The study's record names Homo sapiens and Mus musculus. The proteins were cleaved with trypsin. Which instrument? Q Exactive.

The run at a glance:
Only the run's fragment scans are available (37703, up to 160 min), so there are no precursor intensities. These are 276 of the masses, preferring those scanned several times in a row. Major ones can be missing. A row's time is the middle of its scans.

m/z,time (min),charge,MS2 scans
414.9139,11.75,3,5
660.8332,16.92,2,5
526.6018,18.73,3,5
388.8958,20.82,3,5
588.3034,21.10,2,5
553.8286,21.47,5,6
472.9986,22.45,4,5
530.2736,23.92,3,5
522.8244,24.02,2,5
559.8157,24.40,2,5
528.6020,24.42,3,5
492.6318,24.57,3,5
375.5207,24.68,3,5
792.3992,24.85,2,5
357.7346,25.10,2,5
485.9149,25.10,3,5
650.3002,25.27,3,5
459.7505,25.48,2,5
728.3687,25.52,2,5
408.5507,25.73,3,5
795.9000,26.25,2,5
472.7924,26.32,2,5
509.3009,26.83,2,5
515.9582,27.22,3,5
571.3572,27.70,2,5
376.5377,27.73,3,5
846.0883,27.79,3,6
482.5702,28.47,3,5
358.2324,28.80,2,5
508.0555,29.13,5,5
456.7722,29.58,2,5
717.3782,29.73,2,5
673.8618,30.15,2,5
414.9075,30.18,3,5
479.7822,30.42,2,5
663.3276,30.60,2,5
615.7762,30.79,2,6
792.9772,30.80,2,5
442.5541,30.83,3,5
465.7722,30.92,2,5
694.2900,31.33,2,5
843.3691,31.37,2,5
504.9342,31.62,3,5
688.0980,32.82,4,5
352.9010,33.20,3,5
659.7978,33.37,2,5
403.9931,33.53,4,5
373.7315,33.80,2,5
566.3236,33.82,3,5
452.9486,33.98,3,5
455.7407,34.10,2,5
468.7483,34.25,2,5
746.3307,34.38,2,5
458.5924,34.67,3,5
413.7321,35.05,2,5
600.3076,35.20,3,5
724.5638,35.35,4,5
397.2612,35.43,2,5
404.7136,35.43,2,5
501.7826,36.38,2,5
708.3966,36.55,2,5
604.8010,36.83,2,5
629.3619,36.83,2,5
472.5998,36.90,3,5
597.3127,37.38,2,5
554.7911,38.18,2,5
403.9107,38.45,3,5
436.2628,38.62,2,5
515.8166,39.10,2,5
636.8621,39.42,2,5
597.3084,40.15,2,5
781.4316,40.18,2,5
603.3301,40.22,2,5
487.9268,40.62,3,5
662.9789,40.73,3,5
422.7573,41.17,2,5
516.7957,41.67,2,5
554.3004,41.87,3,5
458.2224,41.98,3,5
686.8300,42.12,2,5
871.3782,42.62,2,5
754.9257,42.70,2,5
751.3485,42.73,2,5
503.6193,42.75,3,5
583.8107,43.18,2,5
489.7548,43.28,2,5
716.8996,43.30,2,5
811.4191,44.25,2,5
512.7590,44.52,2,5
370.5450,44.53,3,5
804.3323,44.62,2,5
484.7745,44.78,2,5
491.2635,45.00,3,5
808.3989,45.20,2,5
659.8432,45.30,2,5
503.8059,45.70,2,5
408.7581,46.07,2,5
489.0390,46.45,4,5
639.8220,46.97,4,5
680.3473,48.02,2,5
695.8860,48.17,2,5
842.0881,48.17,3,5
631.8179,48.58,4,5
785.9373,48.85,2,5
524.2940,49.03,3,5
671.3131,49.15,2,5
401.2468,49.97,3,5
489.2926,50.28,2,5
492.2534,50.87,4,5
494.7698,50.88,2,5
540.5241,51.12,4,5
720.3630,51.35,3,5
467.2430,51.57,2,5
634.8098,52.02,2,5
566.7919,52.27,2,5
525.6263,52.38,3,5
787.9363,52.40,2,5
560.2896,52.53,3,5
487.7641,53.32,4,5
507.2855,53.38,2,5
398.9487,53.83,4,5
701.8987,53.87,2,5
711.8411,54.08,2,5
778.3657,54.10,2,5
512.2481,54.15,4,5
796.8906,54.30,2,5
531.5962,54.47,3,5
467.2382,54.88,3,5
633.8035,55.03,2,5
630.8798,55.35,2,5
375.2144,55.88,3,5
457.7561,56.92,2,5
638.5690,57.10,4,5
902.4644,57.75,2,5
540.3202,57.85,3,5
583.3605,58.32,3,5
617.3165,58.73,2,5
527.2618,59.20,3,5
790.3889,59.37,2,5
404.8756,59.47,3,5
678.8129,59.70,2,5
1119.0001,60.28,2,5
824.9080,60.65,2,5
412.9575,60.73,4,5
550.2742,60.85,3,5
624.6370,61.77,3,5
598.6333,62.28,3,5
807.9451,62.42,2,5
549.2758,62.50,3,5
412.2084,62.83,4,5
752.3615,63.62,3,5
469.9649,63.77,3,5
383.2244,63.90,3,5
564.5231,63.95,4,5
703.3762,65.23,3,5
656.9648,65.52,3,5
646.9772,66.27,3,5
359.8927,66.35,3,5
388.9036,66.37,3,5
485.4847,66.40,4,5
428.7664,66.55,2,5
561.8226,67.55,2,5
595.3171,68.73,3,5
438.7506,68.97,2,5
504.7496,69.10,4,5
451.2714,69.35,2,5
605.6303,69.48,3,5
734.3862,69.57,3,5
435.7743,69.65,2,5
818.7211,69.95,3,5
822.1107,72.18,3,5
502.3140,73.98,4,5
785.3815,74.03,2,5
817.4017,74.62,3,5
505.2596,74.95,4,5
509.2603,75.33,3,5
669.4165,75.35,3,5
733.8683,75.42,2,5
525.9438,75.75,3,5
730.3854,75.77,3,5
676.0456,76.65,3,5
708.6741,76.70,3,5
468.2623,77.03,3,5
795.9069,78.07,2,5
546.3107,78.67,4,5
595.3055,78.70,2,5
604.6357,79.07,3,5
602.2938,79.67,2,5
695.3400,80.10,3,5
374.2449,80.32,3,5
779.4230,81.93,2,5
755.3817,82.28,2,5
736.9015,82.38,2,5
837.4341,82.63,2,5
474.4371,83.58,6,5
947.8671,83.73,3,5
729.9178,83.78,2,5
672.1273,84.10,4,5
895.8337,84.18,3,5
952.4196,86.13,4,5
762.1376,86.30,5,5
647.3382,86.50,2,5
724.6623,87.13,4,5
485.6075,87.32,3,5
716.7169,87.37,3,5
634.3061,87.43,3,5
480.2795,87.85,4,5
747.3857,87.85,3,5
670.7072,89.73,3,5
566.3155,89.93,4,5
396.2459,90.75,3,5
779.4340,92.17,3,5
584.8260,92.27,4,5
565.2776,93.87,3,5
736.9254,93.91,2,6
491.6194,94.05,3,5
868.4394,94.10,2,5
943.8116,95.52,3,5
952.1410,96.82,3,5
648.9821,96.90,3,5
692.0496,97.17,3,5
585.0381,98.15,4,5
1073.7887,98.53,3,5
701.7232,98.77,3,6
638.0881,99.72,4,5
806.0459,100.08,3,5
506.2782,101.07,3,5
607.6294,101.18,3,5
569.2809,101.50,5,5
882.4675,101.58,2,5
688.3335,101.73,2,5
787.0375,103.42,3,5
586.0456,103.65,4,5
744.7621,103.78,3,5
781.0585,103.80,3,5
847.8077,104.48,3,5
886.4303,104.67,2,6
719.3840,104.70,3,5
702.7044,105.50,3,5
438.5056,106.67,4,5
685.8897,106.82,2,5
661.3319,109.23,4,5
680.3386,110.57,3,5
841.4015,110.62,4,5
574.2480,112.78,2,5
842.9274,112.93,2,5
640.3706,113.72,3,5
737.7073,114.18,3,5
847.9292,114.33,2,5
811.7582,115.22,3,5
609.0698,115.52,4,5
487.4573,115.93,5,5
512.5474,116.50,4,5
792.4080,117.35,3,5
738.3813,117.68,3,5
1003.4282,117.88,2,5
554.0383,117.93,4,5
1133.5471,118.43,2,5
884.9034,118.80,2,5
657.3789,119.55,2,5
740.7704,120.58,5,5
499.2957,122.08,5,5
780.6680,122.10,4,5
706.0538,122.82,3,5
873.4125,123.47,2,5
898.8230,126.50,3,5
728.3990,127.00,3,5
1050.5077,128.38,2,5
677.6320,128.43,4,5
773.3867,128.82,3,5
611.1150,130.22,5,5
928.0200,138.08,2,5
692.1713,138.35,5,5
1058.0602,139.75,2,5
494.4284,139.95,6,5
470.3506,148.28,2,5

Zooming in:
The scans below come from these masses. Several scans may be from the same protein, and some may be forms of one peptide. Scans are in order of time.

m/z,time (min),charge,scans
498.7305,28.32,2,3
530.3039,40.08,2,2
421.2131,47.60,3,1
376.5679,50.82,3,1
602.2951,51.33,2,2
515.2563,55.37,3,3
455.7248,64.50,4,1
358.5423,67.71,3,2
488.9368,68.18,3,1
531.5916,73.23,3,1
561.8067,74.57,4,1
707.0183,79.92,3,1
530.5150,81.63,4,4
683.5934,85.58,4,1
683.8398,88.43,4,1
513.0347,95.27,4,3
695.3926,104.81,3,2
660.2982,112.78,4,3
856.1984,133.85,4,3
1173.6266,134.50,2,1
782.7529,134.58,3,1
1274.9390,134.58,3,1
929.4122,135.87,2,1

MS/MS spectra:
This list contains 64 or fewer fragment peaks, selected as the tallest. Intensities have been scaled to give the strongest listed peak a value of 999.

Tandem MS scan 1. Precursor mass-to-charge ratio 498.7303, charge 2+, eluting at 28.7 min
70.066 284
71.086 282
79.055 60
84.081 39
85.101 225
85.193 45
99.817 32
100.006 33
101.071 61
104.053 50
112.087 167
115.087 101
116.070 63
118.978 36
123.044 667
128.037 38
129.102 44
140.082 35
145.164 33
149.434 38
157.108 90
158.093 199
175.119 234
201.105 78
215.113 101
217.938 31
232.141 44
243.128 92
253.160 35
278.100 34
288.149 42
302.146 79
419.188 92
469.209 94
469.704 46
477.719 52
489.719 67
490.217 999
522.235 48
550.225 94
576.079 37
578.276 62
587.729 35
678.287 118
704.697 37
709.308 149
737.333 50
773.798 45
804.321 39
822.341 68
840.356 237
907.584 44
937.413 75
Rank 1: RMMMQSGR
Conf.: firm, 99%
Could also be: none close
Source protein: ADP/ATP translocase 2 (SLC25A5, P05141) (or a close relative)
Peak assignments:
175.119	y1
232.141	y2
578.276	y5
709.308	y6
840.356	y7
288.149	b2
419.188	b3
550.225	b4
678.287	b5
822.341	b7
157.108	y1-H2O
158.093	y1-NH3
215.113	y2-NH3
302.146	y3-NH3
804.321	b7-H2O
522.235	a4
489.719	precursor-H2O++
490.217	precursor-NH3++
101.071	imm. Q
104.053	imm. M
112.087	imm. R-NH3

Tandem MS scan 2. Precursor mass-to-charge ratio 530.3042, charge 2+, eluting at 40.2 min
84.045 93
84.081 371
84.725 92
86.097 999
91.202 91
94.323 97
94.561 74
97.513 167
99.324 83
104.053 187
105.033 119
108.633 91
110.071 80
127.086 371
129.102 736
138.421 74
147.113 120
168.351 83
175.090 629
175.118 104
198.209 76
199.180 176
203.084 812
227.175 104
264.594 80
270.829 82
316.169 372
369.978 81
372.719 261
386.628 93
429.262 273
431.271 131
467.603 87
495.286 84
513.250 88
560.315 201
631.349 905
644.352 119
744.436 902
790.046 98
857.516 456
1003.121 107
Rank 1: AMIIAERQK
Conf.: fair, 75%
Could also be: AMILAERQK [speculative, 25%]
Mass alone cannot separate the I and L versions.
Source protein: Small ribosomal subunit protein mS34 (MRPS34, P82930)
Peak assignments, assuming the first:
147.113	y1
431.271	y3
560.315	y4
631.349	y5
744.436	y6
372.719	y6++
857.516	y7
429.262	y7++
203.084	b2
316.169	b3
129.102	y1-H2O
175.090	a2
199.180	internal II-CO
227.175	internal II
84.045	imm. E-H2O
84.081	imm. K-NH3
86.097	imm. L/I
104.053	imm. M

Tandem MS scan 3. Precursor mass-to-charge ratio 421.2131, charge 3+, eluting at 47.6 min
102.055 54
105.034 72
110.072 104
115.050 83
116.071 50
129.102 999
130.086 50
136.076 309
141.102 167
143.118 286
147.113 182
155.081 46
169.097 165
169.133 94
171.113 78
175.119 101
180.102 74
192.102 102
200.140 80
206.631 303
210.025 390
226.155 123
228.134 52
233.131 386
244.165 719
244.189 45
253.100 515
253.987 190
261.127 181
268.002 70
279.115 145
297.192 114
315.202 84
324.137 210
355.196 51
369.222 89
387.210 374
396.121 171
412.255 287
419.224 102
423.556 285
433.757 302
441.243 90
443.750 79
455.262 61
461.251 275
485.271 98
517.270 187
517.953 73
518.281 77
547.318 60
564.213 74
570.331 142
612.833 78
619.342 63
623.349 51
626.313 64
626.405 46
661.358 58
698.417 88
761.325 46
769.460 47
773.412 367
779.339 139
Rank 1: M[Oxidation]PEPAKSAPAPK plus a sodium ion in place of a proton (+21.982 Da), site not determined
Conf.: good, 90%
Could also be: none close
Source protein: Histone H2B type 1-J (H2BC11, P06899) (or a close relative)
Peak assignments:
147.113	y1
244.165	y2
315.202	y3
412.255	y4
206.631	y4++
570.331	y6
698.417	y7
769.460	y8
433.757	y9++
396.121	b3
564.213	b5
779.339	b7
129.102	y1-H2O
130.086	y1-NH3
226.155	y2-H2O
297.192	y3-H2O
761.325	b7-H2O
455.262	internal PAKSA

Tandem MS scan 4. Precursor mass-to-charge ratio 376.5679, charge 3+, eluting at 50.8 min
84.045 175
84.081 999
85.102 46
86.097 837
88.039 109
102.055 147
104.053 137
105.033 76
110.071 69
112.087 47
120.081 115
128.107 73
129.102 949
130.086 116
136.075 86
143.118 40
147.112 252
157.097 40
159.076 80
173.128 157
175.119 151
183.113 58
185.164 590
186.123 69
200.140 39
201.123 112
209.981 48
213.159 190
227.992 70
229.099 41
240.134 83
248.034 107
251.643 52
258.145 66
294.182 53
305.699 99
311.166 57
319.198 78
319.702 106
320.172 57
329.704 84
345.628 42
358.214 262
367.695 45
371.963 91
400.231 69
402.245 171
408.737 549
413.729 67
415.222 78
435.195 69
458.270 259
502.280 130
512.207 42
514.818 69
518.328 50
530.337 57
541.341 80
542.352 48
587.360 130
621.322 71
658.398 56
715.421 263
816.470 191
Rank 1: VLVTGAGKGIGR
Conf.: firm, 99%
Could also be: none close
Source protein: L-xylulose reductase (DCXR, Q7Z4W1)
Peak assignments:
175.119	y1
402.245	y4
530.337	y5
587.360	y6
294.182	y6++
658.398	y7
329.704	y7++
715.421	y8
358.214	y8++
816.470	y9
408.737	y9++
458.270	y10++
514.818	y11++
213.159	b2
185.164	a2
159.076	internal TG
173.128	internal VT-CO
183.113	internal VT-H2O
186.123	internal GK
201.123	internal VT
240.134	internal VTG-H2O
258.145	internal VTG
84.081	imm. K-NH3
86.097	imm. L/I
112.087	imm. R-NH3

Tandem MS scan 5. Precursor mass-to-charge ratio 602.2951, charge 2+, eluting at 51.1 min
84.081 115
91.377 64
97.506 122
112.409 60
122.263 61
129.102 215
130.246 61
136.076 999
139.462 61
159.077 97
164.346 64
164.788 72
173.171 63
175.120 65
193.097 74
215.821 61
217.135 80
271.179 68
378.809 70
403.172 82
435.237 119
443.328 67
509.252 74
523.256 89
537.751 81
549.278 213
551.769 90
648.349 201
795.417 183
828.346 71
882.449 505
Rank 1: TGYSFVNC[Carbamidomethyl]KK
Conf.: firm, 99%
Could also be: none close
Source protein: Elongation factor Ts, mitochondrial (TSFM, P43897)
Peak assignments:
435.237	y3
549.278	y4
648.349	y5
795.417	y6
882.449	y7
523.256	y8++
551.769	y9++
159.077	b2
129.102	y1-H2O
403.172	internal NC[Carbamidomethyl]K
84.081	imm. K-NH3
136.076	imm. Y

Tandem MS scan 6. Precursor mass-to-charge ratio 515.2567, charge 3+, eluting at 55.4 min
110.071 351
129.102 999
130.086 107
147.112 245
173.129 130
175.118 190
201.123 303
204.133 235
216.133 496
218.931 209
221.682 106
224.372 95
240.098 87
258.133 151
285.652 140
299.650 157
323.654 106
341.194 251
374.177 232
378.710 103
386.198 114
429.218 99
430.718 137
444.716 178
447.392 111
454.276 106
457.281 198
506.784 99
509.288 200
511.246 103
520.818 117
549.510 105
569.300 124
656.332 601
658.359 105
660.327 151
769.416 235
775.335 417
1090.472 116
Rank 1: RKDDMELSDLHGK
Conf.: firm, 99%
Could also be: none close
Source protein: Pyruvate dehydrogenase phosphatase regulatory subunit, mitochondrial (PDPR, Q8NCN5)
Peak assignments:
147.112	y1
204.133	y2
341.194	y3
454.276	y4
569.300	y5
656.332	y6
769.416	y7
258.133	b4++
323.654	b5++
775.335	b6
444.716	b7++
1090.472	b9
129.102	y1-H2O
130.086	y1-NH3
173.129	internal LS-CO
201.123	internal LS
110.071	imm. H

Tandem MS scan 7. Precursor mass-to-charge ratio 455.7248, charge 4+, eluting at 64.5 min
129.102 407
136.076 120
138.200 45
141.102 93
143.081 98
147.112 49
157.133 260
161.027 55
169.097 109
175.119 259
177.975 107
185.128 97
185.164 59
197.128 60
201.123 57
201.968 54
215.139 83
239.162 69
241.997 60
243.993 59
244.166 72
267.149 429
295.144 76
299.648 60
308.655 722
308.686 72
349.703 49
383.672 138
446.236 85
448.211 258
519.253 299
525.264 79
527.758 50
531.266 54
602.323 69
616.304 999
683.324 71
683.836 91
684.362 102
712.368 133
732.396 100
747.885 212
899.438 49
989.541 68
Rank 1: none found

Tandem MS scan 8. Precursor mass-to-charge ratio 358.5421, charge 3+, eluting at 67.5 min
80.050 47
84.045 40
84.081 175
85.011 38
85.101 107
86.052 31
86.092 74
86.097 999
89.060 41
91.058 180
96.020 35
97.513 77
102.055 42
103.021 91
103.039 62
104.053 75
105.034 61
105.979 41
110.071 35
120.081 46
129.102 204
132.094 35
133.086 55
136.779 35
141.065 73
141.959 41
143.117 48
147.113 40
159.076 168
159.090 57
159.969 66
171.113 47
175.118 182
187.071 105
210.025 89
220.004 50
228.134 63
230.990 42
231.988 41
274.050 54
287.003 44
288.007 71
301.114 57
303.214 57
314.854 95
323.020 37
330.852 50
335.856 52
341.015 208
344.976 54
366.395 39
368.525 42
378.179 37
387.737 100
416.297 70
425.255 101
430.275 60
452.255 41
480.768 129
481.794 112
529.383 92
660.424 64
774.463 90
Rank 1: LGENMILKR
Conf.: firm, 99%
Could also be: none close
Source protein: Elongation factor Ts, mitochondrial (TSFM, P43897)
Peak assignments:
175.118	y1
303.214	y2
416.297	y3
529.383	y4
660.424	y5
774.463	y6
387.737	y6++
452.255	y7++
480.768	y8++
171.113	b2
143.117	a2
301.114	internal GEN
84.045	imm. E-H2O
84.081	imm. K-NH3
86.097	imm. L/I
102.055	imm. E
104.053	imm. M

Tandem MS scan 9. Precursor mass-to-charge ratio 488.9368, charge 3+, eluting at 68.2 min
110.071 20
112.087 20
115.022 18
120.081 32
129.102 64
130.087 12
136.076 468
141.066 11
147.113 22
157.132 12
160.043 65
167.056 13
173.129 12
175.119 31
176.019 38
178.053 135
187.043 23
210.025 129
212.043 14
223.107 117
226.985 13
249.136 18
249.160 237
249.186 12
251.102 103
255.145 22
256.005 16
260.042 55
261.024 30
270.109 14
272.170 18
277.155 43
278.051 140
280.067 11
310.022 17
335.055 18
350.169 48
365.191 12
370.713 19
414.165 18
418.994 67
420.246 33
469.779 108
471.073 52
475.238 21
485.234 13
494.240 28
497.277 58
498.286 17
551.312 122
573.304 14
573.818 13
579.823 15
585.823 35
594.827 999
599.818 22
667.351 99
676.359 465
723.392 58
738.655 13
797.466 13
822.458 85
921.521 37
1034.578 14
Rank 1: IYSYVVSRPQPR
Conf.: firm, 99%
Could also be: none close
Source protein: FAS-associated factor 2 (FAF2, Q96CS3)
Peak assignments:
175.119	y1
272.170	y2
370.713	y6++
420.246	y7++
469.779	y8++
551.312	y9++
594.827	y10++
676.359	y11++
277.155	b2
255.145	y2-NH3
723.392	y6-NH3
822.458	y7-NH3
921.521	y8-NH3
585.823	y10-H2O++
667.351	y11-H2O++
249.160	a2
223.107	internal YS-CO
251.102	internal YS
350.169	internal SYV
414.165	internal YSY
112.087	imm. R-NH3
136.076	imm. Y

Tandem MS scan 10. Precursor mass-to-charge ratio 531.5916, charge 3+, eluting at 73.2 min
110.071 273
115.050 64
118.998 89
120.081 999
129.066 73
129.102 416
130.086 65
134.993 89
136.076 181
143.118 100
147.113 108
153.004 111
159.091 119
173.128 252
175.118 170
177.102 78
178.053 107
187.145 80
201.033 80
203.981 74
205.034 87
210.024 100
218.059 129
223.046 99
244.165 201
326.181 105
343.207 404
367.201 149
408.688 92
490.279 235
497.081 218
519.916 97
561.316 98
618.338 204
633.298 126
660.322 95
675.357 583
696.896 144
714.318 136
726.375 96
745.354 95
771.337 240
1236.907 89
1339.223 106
Rank 1: GGARDEQGFGGAFPAR
Conf.: firm, 99%
Could also be: none close
Source protein: Mitochondrial outer membrane protein SLC25A46 (SLC25A46, Q96AG3)
Peak assignments:
175.118	y1
343.207	y3
490.279	y4
561.316	y5
618.338	y6
675.357	y7
115.050	b2
714.318	b7
771.337	b8
326.181	y3-NH3
129.066	internal GA
120.081	imm. F

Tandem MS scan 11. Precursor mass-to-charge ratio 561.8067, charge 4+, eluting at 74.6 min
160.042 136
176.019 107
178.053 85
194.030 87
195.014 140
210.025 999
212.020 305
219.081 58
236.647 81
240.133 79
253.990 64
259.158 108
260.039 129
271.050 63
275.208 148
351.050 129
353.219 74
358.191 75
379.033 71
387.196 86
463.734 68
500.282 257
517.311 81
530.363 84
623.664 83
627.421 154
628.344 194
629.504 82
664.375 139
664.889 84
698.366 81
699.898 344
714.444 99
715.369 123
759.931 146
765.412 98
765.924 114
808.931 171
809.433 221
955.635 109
Rank 1: TRELQSMADQEKISPAALKK
Conf.: firm, 99%
Could also be: none close
Source protein: Pyrroline-5-carboxylate reductase 2 (PYCR2, Q96C36)
Peak assignments:
275.208	y2
530.363	y5
627.421	y6
714.444	y7
955.635	y9
664.375	y12++
699.898	y13++
765.412	y14++
808.931	y15++
387.196	b3
500.282	b4
628.344	b5
715.369	b6
358.191	b6++
240.133	internal PAA
353.219	internal PAAL
809.433	y15++ M+1

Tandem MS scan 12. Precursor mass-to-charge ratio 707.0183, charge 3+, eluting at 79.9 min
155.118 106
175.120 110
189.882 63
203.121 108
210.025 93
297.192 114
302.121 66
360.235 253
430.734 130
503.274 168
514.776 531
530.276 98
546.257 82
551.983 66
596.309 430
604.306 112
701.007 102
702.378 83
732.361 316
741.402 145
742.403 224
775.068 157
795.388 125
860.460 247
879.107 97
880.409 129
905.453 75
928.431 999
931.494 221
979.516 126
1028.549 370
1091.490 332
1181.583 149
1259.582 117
Rank 1: IRMEPWDYPAKQEDKGR
Conf.: firm, 99%
Could also be: none close
Source protein: Small ribosomal subunit protein mS34 (MRPS34, P82930)
Peak assignments:
175.120	y1
360.235	y3
604.306	y5
732.361	y6
860.460	y7
430.734	y7++
931.494	y8
1028.549	y9
514.776	y9++
596.309	y10++
795.388	y13++
530.276	b4
928.431	b7
1091.490	b8
546.257	b8++
1259.582	b10
880.409	b14++
701.007	precursor-H2O+++
297.192	internal PAK

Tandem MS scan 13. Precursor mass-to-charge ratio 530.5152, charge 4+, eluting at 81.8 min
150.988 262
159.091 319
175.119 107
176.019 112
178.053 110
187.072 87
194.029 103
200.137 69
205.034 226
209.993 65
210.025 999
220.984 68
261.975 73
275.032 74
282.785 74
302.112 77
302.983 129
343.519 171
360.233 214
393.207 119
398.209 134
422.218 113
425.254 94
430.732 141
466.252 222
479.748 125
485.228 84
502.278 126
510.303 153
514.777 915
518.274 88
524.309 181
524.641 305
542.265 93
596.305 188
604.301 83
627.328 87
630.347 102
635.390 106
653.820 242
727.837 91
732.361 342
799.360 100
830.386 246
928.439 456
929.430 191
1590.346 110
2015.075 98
The same neutral mass as scan 12, in a different charge state, but 2 min later. The peaks in common include that scan's b7, y1, y3, y5, y6, y7++, y9++ and y10++.
Rank 1: IRMEPWDYPAKQEDKGR
Conf.: firm, 99%
Could also be: none close
Source protein: Small ribosomal subunit protein mS34 (MRPS34, P82930)
Peak assignments:
175.119	y1
360.233	y3
159.091	y4+++
604.301	y5
732.361	y6
430.732	y7++
466.252	y8++
514.777	y9++
343.519	y9+++
596.305	y10++
653.820	y11++
627.328	b5
928.439	b7
422.218	y7-NH3++
200.137	internal AK
302.112	internal WD

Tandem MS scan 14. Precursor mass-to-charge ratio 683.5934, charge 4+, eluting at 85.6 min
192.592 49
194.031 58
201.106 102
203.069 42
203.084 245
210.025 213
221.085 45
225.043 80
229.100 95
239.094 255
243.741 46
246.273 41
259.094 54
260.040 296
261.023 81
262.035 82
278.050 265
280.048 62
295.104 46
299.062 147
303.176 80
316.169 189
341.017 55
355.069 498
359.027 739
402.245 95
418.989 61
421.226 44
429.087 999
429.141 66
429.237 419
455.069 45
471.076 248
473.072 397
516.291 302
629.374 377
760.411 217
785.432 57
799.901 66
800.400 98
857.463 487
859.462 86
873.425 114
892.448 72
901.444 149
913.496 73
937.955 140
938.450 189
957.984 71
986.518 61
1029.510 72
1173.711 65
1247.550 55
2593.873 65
Rank 1: AMIIAERQKNGDTSTEEPMLNVQR
Conf.: good, 90%
Could also be: none close
Source protein: Small ribosomal subunit protein mS34 (MRPS34, P82930)
Peak assignments:
303.176	y2
402.245	y3
516.291	y4
629.374	y5
760.411	y6
857.463	y7
429.237	y7++
986.518	y8
203.084	b2
316.169	b3
785.432	b7
913.496	b8
873.425	b16++
937.955	b17++
799.901	b15-H2O++
800.400	b15-NH3++
938.450	b17++ M+1

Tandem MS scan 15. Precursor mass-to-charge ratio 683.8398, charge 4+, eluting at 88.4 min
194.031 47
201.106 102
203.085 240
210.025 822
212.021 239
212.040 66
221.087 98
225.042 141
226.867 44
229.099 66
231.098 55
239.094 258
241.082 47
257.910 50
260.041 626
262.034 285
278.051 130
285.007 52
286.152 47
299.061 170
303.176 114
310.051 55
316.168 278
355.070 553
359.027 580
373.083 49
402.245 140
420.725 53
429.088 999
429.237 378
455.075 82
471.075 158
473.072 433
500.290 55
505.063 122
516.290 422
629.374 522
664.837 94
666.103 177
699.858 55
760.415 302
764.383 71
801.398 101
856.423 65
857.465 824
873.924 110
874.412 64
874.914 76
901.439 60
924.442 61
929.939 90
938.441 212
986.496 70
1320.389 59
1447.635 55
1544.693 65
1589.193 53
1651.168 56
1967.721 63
Compared with scan 14, this peptide measures about 0.99 Da heavier. Shared peaks include scan 14's b3, y2, y3, y4, y5, y6, y7 and y7++. Moved by the same mass, divided by the ion's charge: that scan's b16++ to 873.924, b17++ to 938.441.
Rank 1: AMIIAERQKN[Deamidated]GDTSTEEPMLNVQR
Conf.: good, 85%
Could also be: none close
Source protein: Small ribosomal subunit protein mS34 (MRPS34, P82930)
Peak assignments:
303.176	y2
402.245	y3
516.290	y4
629.374	y5
760.415	y6
857.465	y7
429.237	y7++
203.085	b2
316.168	b3
500.290	b5
664.837	b12++
873.924	b16++
938.441	b17++
286.152	y2-NH3
420.725	y7-NH3++

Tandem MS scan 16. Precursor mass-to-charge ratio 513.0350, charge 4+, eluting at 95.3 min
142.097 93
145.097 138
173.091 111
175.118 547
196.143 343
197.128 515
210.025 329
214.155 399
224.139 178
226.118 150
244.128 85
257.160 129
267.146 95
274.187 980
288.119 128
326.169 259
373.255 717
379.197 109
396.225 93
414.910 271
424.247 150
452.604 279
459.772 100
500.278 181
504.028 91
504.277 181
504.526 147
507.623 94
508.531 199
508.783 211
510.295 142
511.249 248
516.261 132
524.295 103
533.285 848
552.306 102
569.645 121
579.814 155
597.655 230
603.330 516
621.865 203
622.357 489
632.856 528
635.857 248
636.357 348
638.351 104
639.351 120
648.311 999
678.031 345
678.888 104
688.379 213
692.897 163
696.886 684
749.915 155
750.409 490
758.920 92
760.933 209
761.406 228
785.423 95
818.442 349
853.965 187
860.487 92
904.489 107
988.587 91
Rank 1: QITADKQYK[Trimethyl]GIIDC[Carbamidomethyl]VVR
Conf.: good, 85%
Could also be: none close
Source protein: ADP/ATP translocase 2 (SLC25A5, P05141)
Peak assignments:
175.118	y1
274.187	y2
373.255	y3
533.285	y4
267.146	y4++
648.311	y5
632.856	y10++
696.886	y11++
760.933	y12++
507.623	y12+++
818.442	y13++
853.965	y14++
569.645	y14+++
904.489	y15++
603.330	y15+++
758.920	b13++
257.160	y2-NH3
516.261	y4-NH3
688.379	y11-NH3++
224.139	b2-H2O
326.169	b3-NH3
396.225	b4-H2O
511.249	b5-H2O
579.814	b10-NH3++
635.857	b11-H2O++
636.357	b11-NH3++
692.897	b12-NH3++
749.915	b13-H2O++
750.409	b13-NH3++
214.155	a2
508.531	precursor-H2O++++
145.097	internal TA-CO
173.091	internal TA
244.128	internal DK
288.119	internal TAD
508.783	precursor-H2O++++ M+1

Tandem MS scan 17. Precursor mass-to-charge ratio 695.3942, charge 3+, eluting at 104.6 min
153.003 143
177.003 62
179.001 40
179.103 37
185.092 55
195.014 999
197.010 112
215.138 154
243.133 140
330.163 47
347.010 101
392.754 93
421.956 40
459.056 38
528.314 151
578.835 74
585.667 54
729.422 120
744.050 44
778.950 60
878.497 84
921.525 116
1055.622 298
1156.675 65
Rank 1: LESPTVSTLTPSSPGKLLTR
Conf.: good, 90%
Could also be: none close
Source protein: Pyrroline-5-carboxylate reductase 2 (PYCR2, Q96C36)
Peak assignments:
392.754	y7++
1055.622	y10
528.314	y10++
1156.675	y11
578.835	y11++
729.422	y14++
778.950	y15++
585.667	y17+++
921.525	y18++
243.133	b2
330.163	b3
215.138	a2
185.092	internal SP

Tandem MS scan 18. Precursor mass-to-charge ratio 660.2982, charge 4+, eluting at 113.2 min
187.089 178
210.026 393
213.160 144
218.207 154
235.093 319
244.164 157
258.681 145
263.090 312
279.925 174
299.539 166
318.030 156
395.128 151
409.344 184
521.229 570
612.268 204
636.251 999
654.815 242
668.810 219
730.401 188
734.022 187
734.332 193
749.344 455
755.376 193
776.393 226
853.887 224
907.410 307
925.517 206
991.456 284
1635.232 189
Rank 1: MMMQSGRKGTDIMYTGTLDC[Carbamidomethyl]WR
Conf.: good, 90%
Could also be: none close
Source protein: ADP/ATP translocase 2 (SLC25A5, P05141)
Peak assignments:
521.229	y3
636.251	y4
749.344	y5
907.410	y7
263.090	b2
612.268	b11++
668.810	b12++
734.332	b13++
235.093	a2

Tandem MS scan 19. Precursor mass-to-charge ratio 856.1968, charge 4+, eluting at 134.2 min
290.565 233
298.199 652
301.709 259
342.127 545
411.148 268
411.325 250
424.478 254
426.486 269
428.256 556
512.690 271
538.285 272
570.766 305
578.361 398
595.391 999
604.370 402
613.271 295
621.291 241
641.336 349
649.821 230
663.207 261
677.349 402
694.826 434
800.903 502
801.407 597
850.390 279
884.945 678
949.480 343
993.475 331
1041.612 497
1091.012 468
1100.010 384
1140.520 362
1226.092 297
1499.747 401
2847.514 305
Rank 1: LVPKHEEEAFTAFTPAPEDSLASVPYPPLLR
Conf.: tentative, 60%
Could also be: none close
Source protein: Small ribosomal subunit protein mS34 (MRPS34, P82930), if the peptide is right
Peak assignments:
595.391	y5
298.199	y5++
428.256	y7++
1041.612	y9
1499.747	b13
800.903	b14++
884.945	b16++
578.361	y5-NH3
1226.092	b23-NH3++
342.127	internal PED
801.407	b14++ M+1

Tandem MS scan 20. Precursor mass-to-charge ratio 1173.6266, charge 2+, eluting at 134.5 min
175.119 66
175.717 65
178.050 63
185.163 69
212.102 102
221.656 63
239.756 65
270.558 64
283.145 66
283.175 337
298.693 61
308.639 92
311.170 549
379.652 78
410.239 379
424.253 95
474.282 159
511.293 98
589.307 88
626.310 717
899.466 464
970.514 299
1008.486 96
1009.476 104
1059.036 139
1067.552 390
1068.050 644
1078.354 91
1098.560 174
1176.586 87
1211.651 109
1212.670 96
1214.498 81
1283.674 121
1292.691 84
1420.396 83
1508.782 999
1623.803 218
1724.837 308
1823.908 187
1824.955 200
Rank 1: IVPGGVVTDPEALQAPNVDWLR
Conf.: firm, 99%
Could also be: none close
Source protein: D-2-hydroxyglutarate dehydrogenase, mitochondrial (D2HGDH, Q8N465)
Peak assignments:
175.119	y1
474.282	y3
589.307	y4
899.466	y7
970.514	y8
1098.560	y9
1211.651	y10
1508.782	y13
1623.803	y14
1724.837	y15
1823.908	y16
1067.552	y20++
424.253	b5
1059.036	y20-NH3++
185.163	a2
212.102	internal PN
311.170	internal PNV
410.239	internal LQAP
1068.050	y20++ M+1

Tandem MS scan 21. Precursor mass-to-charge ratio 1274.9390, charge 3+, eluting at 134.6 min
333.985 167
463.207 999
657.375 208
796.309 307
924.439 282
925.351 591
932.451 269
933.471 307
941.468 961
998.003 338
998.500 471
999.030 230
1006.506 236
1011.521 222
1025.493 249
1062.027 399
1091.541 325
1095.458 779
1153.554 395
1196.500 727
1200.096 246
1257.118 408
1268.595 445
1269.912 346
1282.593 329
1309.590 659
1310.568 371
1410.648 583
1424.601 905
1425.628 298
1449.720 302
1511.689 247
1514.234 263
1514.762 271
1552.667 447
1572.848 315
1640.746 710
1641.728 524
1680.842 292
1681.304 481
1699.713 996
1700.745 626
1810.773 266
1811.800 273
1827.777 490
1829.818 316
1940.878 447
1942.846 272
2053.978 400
Rank 1: not identified

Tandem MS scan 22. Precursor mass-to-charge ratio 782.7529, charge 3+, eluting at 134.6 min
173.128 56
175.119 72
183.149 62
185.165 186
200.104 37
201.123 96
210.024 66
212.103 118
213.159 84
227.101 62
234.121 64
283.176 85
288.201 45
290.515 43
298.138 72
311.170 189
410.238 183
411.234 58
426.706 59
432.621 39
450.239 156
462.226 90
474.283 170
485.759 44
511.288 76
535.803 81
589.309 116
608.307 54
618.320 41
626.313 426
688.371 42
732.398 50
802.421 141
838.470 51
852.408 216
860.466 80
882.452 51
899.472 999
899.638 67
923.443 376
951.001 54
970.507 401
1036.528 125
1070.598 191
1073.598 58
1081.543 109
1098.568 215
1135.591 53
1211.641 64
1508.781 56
The same neutral mass as scan 20, in a different charge state and at about the same time. Recurring here: that scan's y1, y3, y4, y7, y8, y9, y10 and y13.
Rank 1: IVPGGVVTDPEALQAPNVDWLR
Conf.: firm, 99%
Could also be: none close
Source protein: D-2-hydroxyglutarate dehydrogenase, mitochondrial (D2HGDH, Q8N465)
Peak assignments:
175.119	y1
288.201	y2
474.283	y3
589.309	y4
688.371	y5
802.421	y6
899.472	y7
450.239	y7++
970.507	y8
485.759	y8++
1098.568	y9
1211.641	y10
1508.781	y13
213.159	b2
838.470	b9
1135.591	b12
882.452	y7-NH3
1081.543	y9-NH3
185.165	a2
173.128	internal VT-CO
200.104	internal QA
201.123	internal VT
212.103	internal PN
227.101	internal PE
298.138	internal PEA
311.170	internal PNV
410.238	internal LQAP
511.288	internal PGGVVT

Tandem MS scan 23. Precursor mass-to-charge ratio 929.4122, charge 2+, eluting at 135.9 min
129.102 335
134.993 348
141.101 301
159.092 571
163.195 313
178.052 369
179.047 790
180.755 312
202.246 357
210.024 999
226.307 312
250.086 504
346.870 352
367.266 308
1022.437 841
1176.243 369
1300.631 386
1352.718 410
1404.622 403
Rank 1: SGMTTGSTLPVEGGFWAC[Carbamidomethyl]
Conf.: tentative, 60%
Could also be: none close
Source protein: L-xylulose reductase (DCXR, Q7Z4W1), if the peptide is right
Peak assignments:
179.047	y1
250.086	y2
1022.437	y9
1404.622	b15-H2O
159.092	imm. W

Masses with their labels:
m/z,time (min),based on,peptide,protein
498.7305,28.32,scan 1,RMMMQSGR,SLC25A5 (or a close relative)
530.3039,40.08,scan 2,AMIIAERQK (I or L uncertain),MRPS34
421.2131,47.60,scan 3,"M[Oxidation]PEPAKSAPAPK and a sodium ion in place of a proton (+21.982 Da), position not fixed by the fragments",H2BC11 (or a close relative)
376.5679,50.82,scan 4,VLVTGAGKGIGR,DCXR
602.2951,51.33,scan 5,TGYSFVNC[Carbamidomethyl]KK,TSFM
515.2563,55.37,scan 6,RKDDMELSDLHGK,PDPR
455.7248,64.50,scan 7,unknown,-
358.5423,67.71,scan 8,LGENMILKR,TSFM
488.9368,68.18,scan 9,IYSYVVSRPQPR,FAF2
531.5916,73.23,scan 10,GGARDEQGFGGAFPAR,SLC25A46
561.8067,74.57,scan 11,TRELQSMADQEKISPAALKK,PYCR2
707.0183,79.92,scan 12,IRMEPWDYPAKQEDKGR,MRPS34
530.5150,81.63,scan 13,IRMEPWDYPAKQEDKGR,MRPS34
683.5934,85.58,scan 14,AMIIAERQKNGDTSTEEPMLNVQR,MRPS34
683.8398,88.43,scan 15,AMIIAERQKN[Deamidated]GDTSTEEPMLNVQR,MRPS34
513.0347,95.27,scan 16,QITADKQYK[Trimethyl]GIIDC[Carbamidomethyl]VVR,SLC25A5
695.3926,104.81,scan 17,LESPTVSTLTPSSPGKLLTR,PYCR2
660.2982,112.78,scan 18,MMMQSGRKGTDIMYTGTLDC[Carbamidomethyl]WR,SLC25A5
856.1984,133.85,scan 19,LVPKHEEEAFTAFTPAPEDSLASVPYPPLLR (uncertain),"MRPS34, if the peptide is right"
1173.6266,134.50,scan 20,IVPGGVVTDPEALQAPNVDWLR,D2HGDH
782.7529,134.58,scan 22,IVPGGVVTDPEALQAPNVDWLR,D2HGDH
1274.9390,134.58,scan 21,unknown,-
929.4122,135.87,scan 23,SGMTTGSTLPVEGGFWAC[Carbamidomethyl] (uncertain),"DCXR, if the peptide is right"

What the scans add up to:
- Scans 1, 16 and 18: 3 peptides of ADP/ATP translocase 2 (SLC25A5, P05141). These scans cover residues 44-60 and 237-259 of its 298 residues. 1 of the peptides could also come from a close relative.
- Scans 2, 12, 13, 14 and 15: 3 peptides of Small ribosomal subunit protein mS34 (MRPS34, P82930). These scans cover residues 172-212 of its 218 residues. Scan 19 may belong here too.
- Scans 5 and 8: 2 peptides of Elongation factor Ts, mitochondrial (TSFM, P43897). These scans cover residues 57-66 and 193-201 of its 325 residues.
- Scans 11 and 17: 2 peptides of Pyrroline-5-carboxylate reductase 2 (PYCR2, Q96C36). These scans cover residues 265-284 and 292-311 of its 320 residues.